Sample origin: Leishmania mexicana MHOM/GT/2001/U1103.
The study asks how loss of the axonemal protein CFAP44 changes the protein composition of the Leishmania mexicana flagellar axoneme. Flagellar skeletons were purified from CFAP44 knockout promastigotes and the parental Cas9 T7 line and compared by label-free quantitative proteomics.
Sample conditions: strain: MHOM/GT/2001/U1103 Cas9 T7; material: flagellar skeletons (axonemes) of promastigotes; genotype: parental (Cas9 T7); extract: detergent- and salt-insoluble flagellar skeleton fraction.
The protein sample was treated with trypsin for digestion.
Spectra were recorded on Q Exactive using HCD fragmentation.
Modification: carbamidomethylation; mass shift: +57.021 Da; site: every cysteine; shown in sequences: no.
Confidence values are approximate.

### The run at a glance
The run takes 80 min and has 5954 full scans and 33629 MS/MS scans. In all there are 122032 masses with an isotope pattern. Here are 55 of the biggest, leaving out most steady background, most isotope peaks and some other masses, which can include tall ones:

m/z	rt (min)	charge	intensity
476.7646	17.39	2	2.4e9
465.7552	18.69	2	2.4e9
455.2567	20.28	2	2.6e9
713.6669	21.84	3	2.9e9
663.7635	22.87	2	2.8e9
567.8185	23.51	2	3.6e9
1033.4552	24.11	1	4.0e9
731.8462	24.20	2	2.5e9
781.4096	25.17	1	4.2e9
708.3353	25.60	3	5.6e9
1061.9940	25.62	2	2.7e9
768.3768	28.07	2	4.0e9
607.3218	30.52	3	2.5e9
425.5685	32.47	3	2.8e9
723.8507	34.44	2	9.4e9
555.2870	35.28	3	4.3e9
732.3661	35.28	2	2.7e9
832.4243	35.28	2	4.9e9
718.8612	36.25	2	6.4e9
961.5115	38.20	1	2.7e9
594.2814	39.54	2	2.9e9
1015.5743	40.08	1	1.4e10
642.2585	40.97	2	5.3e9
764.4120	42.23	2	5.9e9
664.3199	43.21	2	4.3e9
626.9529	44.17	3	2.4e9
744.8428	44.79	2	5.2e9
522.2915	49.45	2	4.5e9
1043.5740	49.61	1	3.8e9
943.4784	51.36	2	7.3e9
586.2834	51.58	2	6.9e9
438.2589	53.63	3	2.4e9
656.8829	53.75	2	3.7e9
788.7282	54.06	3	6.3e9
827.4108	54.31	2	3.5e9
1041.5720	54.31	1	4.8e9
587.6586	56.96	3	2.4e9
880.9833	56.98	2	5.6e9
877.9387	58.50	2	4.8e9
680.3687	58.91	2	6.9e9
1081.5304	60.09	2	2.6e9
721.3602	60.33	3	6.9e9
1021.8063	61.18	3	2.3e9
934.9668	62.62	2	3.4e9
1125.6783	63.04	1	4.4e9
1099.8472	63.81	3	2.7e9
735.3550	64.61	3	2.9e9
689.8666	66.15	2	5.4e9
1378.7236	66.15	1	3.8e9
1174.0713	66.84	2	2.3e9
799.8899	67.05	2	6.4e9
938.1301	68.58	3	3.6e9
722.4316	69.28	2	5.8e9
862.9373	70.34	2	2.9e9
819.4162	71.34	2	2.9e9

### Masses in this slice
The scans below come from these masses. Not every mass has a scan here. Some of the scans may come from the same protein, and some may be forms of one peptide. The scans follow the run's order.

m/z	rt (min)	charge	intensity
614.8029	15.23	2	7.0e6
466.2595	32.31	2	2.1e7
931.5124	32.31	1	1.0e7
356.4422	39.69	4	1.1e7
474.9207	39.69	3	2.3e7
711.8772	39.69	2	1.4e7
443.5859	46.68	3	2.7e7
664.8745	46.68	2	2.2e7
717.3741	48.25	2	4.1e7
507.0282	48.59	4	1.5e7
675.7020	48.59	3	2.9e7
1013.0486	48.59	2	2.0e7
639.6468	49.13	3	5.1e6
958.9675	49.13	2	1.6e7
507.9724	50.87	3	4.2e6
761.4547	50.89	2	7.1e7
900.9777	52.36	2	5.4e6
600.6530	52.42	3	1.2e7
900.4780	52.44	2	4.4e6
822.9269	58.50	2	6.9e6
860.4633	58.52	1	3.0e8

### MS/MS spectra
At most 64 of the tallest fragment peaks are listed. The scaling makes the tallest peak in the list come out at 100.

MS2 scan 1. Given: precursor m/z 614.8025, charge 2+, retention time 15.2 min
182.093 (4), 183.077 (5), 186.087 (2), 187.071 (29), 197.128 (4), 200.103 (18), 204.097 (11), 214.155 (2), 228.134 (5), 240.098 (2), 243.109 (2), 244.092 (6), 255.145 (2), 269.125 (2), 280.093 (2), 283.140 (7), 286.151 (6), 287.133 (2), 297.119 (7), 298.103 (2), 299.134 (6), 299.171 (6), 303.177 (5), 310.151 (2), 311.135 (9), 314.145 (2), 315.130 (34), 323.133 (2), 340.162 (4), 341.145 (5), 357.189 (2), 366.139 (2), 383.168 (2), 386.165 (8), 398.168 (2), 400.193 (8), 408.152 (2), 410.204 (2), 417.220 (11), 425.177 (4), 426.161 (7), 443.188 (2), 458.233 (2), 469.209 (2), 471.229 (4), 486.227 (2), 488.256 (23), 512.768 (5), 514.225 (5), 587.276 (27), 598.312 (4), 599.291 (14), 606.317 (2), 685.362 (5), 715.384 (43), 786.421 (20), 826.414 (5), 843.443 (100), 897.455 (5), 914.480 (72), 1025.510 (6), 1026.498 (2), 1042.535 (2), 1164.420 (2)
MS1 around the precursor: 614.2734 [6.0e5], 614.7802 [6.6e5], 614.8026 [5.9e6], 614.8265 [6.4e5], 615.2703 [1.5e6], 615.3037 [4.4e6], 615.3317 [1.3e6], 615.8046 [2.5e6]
Peak identities:
303.177: y2
417.220: y3
488.256: y4
715.384: y6
786.421: y7
843.443: y8
914.480: y9
1042.535: y10
187.071: b2
315.130: b3
386.165: b4
443.188: b5
514.225: b6
286.151: y2-NH3
400.193: y3-NH3
471.229: y4-NH3
599.291: y5-NH3
826.414: y8-NH3
897.455: y9-NH3
1025.510: y10-NH3
297.119: b3-H2O
298.103: b3-NH3
425.177: b5-H2O
426.161: b5-NH3
287.133: a3
486.227: a6
186.087: int(AN)
200.103: int(AQ)
228.134: int(VQ)
243.109: int(NQ)
299.171: int(AVQ)
314.145: int(QAN)
Call: DAQAGAVQANQR (99%)
Protein: Flagellar attachment zone protein (LMXM_33_0680, E9B4N7)

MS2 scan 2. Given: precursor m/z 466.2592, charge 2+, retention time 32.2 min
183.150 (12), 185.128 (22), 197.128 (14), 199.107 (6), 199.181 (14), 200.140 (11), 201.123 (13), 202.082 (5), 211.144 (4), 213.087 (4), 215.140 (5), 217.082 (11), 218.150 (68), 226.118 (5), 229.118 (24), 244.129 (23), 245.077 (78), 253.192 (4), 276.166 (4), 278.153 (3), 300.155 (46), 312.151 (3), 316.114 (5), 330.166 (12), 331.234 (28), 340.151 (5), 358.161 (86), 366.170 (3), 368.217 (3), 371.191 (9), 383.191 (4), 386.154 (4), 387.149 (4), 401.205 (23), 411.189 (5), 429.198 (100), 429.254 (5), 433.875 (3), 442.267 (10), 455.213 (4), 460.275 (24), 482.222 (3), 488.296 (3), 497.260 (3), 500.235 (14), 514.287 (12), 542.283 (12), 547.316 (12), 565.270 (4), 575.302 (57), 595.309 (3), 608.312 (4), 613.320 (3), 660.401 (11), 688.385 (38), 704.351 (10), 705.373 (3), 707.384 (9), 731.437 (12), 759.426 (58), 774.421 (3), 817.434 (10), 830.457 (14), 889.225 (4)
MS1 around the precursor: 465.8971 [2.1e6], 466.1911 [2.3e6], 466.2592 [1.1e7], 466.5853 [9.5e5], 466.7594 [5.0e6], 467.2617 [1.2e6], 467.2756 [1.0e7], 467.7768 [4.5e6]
Peak identities:
218.150: y2
331.234: y3
460.275: y4
575.302: y5
688.385: y6
759.426: y7
830.457: y8
244.129: b3
200.140: y2-H2O
201.123: y2-NH3
442.267: y4-H2O
226.118: b3-H2O
300.155: int(ALD)
340.151: int(LDE-H2O)
358.161: int(LDE)
371.191: int(AALD)
429.198: int(ALDE)
Call: TAALDEIAK (99%)
Protein: Flagellar attachment zone protein (LMXM_33_0680, E9B4N7)

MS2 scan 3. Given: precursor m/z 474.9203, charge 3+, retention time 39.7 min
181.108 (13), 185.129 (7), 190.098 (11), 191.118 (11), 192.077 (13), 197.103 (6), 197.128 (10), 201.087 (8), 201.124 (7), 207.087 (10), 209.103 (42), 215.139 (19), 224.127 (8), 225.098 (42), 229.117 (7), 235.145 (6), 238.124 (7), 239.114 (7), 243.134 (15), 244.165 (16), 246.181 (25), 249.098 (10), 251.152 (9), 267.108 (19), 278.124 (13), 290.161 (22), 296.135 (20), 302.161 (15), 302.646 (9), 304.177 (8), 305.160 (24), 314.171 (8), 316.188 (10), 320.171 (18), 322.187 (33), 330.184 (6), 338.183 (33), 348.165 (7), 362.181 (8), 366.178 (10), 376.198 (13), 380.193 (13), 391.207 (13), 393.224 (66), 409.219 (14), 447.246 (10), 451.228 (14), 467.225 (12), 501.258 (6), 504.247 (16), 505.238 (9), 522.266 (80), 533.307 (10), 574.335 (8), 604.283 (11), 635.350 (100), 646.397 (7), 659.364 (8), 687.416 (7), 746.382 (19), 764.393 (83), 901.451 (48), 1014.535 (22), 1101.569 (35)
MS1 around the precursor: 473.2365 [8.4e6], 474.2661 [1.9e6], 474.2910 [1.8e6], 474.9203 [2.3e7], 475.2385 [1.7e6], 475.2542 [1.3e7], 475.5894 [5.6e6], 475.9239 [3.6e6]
Peak identities:
393.224: y3
522.266: y4
635.350: y5
764.393: y6
901.451: y7
451.228: y7++
1014.535: y8
185.129: b2
322.187: b3
409.219: b4
659.364: b6
330.184: b6++
1101.569: b10
305.160: y2-NH3
376.198: y3-NH3
505.238: y4-NH3
746.382: y6-H2O
304.177: b3-H2O
391.207: b4-H2O
181.108: int(AH-CO)
197.103: int(HS-CO)
201.087: int(EA)
201.124: int(SL)
207.087: int(HS-H2O)
209.103: int(AH)
215.139: int(EL-CO)
225.098: int(HS)
239.114: int(HE-CO)
243.134: int(EL)
249.098: int(HE-H2O)
251.152: int(LH)
267.108: int(HE)
278.124: int(AHS-H2O)
296.135: int(AHS)
314.171: int(LEA)
320.171: int(HSL-H2O)
338.183: int(HSL)
362.181: int(LHE-H2O)
380.193: int(LHE)
467.225: int(SLHE)
Call: LAHSLHELEAFR (99%)
Protein: Flagellar attachment zone protein (LMXM_33_0680, E9B4N7)

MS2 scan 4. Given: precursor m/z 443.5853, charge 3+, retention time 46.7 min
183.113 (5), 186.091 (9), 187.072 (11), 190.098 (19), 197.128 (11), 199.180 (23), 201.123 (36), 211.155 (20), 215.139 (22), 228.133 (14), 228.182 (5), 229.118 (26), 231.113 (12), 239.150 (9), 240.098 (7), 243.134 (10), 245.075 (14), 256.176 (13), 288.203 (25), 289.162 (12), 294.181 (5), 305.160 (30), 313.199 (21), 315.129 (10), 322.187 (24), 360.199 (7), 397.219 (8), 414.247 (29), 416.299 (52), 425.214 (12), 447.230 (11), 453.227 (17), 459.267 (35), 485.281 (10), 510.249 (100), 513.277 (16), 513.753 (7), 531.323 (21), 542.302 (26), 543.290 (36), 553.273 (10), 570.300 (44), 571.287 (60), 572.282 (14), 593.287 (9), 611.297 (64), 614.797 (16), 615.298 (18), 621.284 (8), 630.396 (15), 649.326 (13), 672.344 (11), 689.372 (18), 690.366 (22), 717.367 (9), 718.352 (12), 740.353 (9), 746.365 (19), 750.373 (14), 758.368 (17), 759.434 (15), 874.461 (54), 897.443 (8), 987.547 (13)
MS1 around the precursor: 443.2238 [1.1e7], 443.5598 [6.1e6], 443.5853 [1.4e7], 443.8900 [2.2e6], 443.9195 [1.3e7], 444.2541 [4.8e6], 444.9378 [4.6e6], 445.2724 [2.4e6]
Peak identities:
416.299: y3
531.323: y4
630.396: y5
759.434: y6
874.461: y7
987.547: y8
229.118: b2
542.302: y9-NH3++
201.123: a2
Call: VELIDEVDLRK (99%)
Protein: Flagellar attachment zone protein (LMXM_33_0680, E9B4N7)
Likely also present: RVGEQFTGMFR (3+), giving b2 256.176, b3 313.199, y2 322.187, y3 453.227, y4 510.249, b5 570.300, y5 611.297, b6 717.367, y6 758.368

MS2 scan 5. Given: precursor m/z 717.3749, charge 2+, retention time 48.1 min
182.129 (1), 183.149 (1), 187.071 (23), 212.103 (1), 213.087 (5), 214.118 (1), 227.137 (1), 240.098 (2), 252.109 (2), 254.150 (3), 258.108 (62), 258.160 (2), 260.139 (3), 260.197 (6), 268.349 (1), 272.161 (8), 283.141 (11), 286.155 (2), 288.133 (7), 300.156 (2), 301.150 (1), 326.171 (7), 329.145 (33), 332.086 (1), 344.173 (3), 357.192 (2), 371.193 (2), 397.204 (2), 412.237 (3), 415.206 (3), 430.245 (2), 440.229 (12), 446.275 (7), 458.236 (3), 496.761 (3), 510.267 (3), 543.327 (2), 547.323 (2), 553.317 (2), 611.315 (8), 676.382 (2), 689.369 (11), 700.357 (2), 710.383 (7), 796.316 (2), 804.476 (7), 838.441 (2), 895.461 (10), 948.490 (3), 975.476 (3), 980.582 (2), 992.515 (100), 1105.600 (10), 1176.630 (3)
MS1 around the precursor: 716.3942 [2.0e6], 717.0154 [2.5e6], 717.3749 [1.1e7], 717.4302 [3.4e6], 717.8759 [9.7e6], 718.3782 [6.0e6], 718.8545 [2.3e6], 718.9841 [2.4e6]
Peak identities:
510.267: y4
611.315: y5
710.383: y6
838.441: y7
895.461: y8
992.515: y9
496.761: y9++
1105.600: y10
1176.630: y11
187.071: b2
258.108: b3
329.145: b4
240.098: b3-H2O
301.150: a4
214.118: int(AAA)
283.141: int(PGQ)
Call: DAAALPGQVTSFTR (99%)
Protein: Flagellar attachment zone protein (LMXM_33_0680, E9B4N7)

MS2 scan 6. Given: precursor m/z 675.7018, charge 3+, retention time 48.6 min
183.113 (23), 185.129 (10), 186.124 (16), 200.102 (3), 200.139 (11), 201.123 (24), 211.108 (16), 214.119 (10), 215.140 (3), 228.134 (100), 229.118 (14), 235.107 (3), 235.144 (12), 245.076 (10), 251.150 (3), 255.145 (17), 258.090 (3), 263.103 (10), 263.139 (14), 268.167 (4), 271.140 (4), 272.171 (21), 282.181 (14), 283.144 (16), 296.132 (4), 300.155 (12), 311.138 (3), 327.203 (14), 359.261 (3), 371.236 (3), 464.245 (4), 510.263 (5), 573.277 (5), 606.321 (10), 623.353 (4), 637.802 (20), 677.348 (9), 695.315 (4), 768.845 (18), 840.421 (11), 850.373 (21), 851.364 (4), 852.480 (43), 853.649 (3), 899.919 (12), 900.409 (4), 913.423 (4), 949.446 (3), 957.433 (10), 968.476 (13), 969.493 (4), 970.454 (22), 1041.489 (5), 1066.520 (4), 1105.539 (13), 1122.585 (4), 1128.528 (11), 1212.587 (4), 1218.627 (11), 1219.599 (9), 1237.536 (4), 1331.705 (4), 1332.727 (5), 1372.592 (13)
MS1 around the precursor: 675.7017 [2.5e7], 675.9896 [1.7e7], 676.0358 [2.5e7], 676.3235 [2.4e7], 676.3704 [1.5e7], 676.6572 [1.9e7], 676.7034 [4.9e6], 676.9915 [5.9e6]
Peak identities:
464.245: y4
606.321: y6
840.421: y8
968.476: y9
1105.539: y10
1218.627: y11
1331.705: y12
185.129: b2
Call: LAITASHLLHQYAAATSTR (90%)
Protein: Flagellar attachment zone protein (LMXM_33_0680, E9B4N7)

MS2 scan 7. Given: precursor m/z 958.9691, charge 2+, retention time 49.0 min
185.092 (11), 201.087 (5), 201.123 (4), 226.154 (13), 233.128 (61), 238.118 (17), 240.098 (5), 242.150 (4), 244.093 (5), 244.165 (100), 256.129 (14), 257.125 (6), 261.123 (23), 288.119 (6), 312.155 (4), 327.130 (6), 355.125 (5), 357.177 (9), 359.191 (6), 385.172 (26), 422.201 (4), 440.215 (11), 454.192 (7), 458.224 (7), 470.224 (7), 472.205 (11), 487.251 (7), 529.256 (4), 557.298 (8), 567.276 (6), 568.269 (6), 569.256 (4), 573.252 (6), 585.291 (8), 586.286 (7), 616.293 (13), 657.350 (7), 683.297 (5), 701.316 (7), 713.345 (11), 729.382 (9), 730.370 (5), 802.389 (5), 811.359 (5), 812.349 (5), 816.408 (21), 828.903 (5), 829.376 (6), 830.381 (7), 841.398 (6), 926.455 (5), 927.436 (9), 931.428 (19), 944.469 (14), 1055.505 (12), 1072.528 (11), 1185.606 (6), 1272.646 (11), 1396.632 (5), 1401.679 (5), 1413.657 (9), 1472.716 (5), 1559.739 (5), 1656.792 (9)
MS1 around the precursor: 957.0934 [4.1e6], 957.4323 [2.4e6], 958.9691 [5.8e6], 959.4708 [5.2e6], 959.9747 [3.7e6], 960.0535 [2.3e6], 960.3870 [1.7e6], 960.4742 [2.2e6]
Peak identities:
244.165: y2
359.191: y3
487.251: y4
616.293: y5
729.382: y6
816.408: y7
944.469: y8
1072.528: y9
1185.606: y10
1272.646: y11
1401.679: y12
1472.716: y13
1559.739: y14
1656.792: y15
828.903: y15++
261.123: b2
226.154: y2-H2O
470.224: y4-NH3
926.455: y8-H2O
927.436: y8-NH3
1055.505: y9-NH3
1413.657: b13-NH3
233.128: a2
185.092: int(PS)
201.087: int(AE)
201.123: int(SL)
238.118: int(PSA-H2O)
242.150: int(LQ)
244.093: int(QD)
256.129: int(PSA)
257.125: int(QQ)
288.119: int(SAE)
385.172: int(PSAE)
458.224: int(ESLQ)
472.205: int(PSAES)
585.291: int(PSAESL)
Call: PYPSAESLQQSLEQDPK (98%)
Protein: Flagellar attachment zone protein (LMXM_33_0680, E9B4N7)

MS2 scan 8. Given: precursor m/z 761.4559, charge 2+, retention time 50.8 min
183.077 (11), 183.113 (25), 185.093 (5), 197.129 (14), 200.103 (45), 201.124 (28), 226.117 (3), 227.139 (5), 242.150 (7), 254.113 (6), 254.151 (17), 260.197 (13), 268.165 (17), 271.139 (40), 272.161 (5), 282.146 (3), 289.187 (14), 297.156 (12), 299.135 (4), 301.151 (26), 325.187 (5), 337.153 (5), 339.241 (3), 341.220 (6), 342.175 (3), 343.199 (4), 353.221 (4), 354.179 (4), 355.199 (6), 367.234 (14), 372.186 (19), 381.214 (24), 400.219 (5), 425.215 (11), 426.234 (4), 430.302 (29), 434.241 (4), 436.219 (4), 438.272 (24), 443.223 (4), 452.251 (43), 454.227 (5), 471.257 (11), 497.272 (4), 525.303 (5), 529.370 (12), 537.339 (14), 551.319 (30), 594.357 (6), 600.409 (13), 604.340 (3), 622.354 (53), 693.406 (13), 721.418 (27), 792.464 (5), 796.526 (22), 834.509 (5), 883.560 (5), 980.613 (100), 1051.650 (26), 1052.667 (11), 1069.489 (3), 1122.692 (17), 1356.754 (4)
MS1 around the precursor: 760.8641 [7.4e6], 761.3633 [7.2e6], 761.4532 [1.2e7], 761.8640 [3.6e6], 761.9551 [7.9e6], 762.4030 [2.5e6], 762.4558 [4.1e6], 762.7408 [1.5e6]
Peak identities:
260.197: y2
430.302: y4
529.370: y5
600.409: y6
796.526: y8
883.560: y9
980.613: y10
1051.650: y11
1122.692: y12
201.124: b2
272.161: b3
400.219: b4
471.257: b5
183.113: b2-H2O
254.151: b3-H2O
454.227: b5-NH3
242.150: int(AVA)
268.165: int(PVA)
271.139: int(AQA)
282.146: int(PSP)
301.151: int(TAQ)
341.220: int(VAVA)
342.175: int(AQAA)
355.199: int(SPVA)
367.234: int(PVAV)
372.186: int(TAQA)
381.214: int(PSPV)
438.272: int(PVAVA)
452.251: int(PSPVA)
537.339: int(PVAVAV)
551.319: int(PSPVAV)
Call: VTAQAAPSPVAVAVLK (99%)
Protein: Flagellar attachment zone protein (LMXM_33_0680, E9B4N7)

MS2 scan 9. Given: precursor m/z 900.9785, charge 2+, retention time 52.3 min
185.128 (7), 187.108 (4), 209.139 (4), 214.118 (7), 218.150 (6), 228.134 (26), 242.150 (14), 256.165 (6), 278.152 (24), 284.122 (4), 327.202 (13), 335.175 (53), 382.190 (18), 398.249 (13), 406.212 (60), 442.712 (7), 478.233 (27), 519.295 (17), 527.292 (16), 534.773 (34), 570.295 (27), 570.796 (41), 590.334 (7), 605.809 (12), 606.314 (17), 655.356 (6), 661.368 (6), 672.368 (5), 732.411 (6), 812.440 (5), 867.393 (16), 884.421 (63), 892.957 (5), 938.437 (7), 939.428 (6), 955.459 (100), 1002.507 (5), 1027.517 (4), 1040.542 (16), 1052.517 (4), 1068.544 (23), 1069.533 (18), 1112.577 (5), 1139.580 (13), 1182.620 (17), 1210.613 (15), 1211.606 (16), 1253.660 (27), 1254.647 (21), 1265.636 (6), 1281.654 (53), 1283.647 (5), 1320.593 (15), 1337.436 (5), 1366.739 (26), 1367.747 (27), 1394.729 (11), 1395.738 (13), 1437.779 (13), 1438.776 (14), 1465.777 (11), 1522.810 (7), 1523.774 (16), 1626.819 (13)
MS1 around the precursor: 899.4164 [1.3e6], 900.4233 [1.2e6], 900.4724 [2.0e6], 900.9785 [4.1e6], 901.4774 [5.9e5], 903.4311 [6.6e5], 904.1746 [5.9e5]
Peak identities:
278.152: y2
335.175: y3
406.212: y4
519.295: y5
590.334: y6
661.368: y7
732.411: y8
398.249: b3
527.292: b4
655.356: b5
884.421: b7
955.459: b8
478.233: b8++
1068.544: b9
534.773: b9++
1139.580: b10
570.295: b10++
1210.613: b11
605.809: b11++
1281.654: b12
1394.729: b13
1465.777: b14
1522.810: b15
1626.819: y16-NH3
867.393: b7-NH3
938.437: b8-NH3
1040.542: a9
1182.620: a11
1253.660: a12
1366.739: a13
1437.779: a14
185.128: int(AI)
214.118: int(AAA)
242.150: int(IQ)
256.165: int(AIA)
327.202: int(AIAA)
570.796: b10++ isotope
606.314: b11++ isotope
1211.606: b11 isotope
1367.747: a13 isotope
1395.738: b13 isotope
1438.776: a14 isotope
Call: RIQEQNDAIAAAIAGMK as its M+1 isotope (99%)
Protein: Flagellar attachment zone protein (LMXM_33_0680, E9B4N7)

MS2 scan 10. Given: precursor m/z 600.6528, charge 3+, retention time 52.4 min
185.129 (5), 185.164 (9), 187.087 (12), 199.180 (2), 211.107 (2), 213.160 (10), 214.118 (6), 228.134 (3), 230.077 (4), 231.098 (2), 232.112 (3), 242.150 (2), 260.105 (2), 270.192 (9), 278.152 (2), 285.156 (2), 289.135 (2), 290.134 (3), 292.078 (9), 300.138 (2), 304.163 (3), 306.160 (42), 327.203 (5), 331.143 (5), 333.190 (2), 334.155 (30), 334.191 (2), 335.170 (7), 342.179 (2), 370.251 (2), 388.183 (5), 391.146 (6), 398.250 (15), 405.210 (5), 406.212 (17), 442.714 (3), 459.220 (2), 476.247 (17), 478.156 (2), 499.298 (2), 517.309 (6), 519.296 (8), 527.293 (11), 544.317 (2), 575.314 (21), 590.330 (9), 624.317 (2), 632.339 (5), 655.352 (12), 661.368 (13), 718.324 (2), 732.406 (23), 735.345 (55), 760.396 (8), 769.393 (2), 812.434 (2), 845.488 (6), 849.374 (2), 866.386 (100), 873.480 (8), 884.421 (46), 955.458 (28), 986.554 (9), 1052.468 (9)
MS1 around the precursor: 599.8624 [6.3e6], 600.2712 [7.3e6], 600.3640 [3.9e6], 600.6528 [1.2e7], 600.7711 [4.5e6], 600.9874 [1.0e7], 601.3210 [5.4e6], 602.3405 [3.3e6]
Peak identities:
278.152: y2
335.170: y3
406.212: y4
519.296: y5
590.330: y6
661.368: y7
732.406: y8
845.488: y9
270.192: b2
398.250: b3
527.293: b4
655.352: b5
769.393: b6
884.421: b7
442.714: b7++
955.458: b8
370.251: a3
499.298: a4
214.118: int(AAA)
242.150: int(IAG)
260.105: int(AGM)
327.203: int(AIAA)
Call: RIQEQNDAIAAAIAGMK (99%)
Protein: Flagellar attachment zone protein (LMXM_33_0680, E9B4N7)
Likely also present: FWMCVATER (2+), giving y2 304.163, b2 334.155, y3 405.210, y4 476.247, y5 575.314, y6 735.345, y7 866.386, y8 1052.468

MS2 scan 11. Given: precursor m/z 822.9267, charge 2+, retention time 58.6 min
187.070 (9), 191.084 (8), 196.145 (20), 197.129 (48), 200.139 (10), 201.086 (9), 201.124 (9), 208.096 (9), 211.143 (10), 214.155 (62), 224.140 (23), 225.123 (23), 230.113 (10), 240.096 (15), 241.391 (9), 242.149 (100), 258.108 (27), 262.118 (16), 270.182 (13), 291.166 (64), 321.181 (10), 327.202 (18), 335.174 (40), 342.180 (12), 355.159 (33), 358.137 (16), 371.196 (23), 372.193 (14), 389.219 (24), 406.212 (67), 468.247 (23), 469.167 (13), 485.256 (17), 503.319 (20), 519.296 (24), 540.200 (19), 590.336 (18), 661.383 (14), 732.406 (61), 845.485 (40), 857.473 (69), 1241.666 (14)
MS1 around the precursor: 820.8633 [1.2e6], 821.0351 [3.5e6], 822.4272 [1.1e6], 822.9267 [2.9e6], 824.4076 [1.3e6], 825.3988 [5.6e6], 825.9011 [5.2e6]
Peak identities:
335.174: y3
406.212: y4
519.296: y5
590.336: y6
732.406: y8
845.485: y9
242.149: b2
371.196: b3
224.140: b2-H2O
225.123: b2-NH3
214.155: a2
187.070: int(DA)
230.113: int(QE-CO)
240.096: int(QE-H2O)
258.108: int(QE)
327.202: int(AIAA)
358.137: int(QND)
Call: IQEQNDAIAAAIAGMK as its M+1 isotope (98%)
Protein: Flagellar attachment zone protein (LMXM_33_0680, E9B4N7)

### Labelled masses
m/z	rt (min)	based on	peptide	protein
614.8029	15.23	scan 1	DAQAGAVQANQR	Flagellar attachment zone protein (E9B4N7)
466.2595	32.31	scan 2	TAALDEIAK	Flagellar attachment zone protein (E9B4N7)
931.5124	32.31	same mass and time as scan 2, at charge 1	TAALDEIAK	Flagellar attachment zone protein (E9B4N7)
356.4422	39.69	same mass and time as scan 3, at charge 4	LAHSLHELEAFR	Flagellar attachment zone protein (E9B4N7)
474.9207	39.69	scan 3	LAHSLHELEAFR	Flagellar attachment zone protein (E9B4N7)
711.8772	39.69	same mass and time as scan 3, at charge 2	LAHSLHELEAFR	Flagellar attachment zone protein (E9B4N7)
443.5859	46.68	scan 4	VELIDEVDLRK	Flagellar attachment zone protein (E9B4N7)
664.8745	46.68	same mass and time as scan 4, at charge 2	VELIDEVDLRK	Flagellar attachment zone protein (E9B4N7)
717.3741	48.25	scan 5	DAAALPGQVTSFTR	Flagellar attachment zone protein (E9B4N7)
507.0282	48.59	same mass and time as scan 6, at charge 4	LAITASHLLHQYAAATSTR	Flagellar attachment zone protein (E9B4N7)
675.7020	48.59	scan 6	LAITASHLLHQYAAATSTR	Flagellar attachment zone protein (E9B4N7)
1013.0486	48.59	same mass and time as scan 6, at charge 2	LAITASHLLHQYAAATSTR	Flagellar attachment zone protein (E9B4N7)
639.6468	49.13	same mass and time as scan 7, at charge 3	PYPSAESLQQSLEQDPK	Flagellar attachment zone protein (E9B4N7)
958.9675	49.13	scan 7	PYPSAESLQQSLEQDPK	Flagellar attachment zone protein (E9B4N7)
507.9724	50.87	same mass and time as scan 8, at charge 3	VTAQAAPSPVAVAVLK	Flagellar attachment zone protein (E9B4N7)
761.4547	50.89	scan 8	VTAQAAPSPVAVAVLK	Flagellar attachment zone protein (E9B4N7)
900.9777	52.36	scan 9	RIQEQNDAIAAAIAGMK as its M+1 isotope	Flagellar attachment zone protein (E9B4N7)
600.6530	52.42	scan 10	RIQEQNDAIAAAIAGMK	Flagellar attachment zone protein (E9B4N7)
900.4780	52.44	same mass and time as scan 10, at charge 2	RIQEQNDAIAAAIAGMK	Flagellar attachment zone protein (E9B4N7)
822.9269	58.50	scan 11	IQEQNDAIAAAIAGMK as its M+1 isotope	Flagellar attachment zone protein (E9B4N7)
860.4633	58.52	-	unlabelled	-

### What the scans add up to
- Scans 1, 2, 3, 4, 5, 6, 7, 8, 9, 10 and 11: 10 peptides of Flagellar attachment zone protein (LMXM_33_0680, E9B4N7). These scans cover residues 40-66, 94-102, 109-125, 163-179, 196-209, 259-277 and 300-323 of its 1124 residues.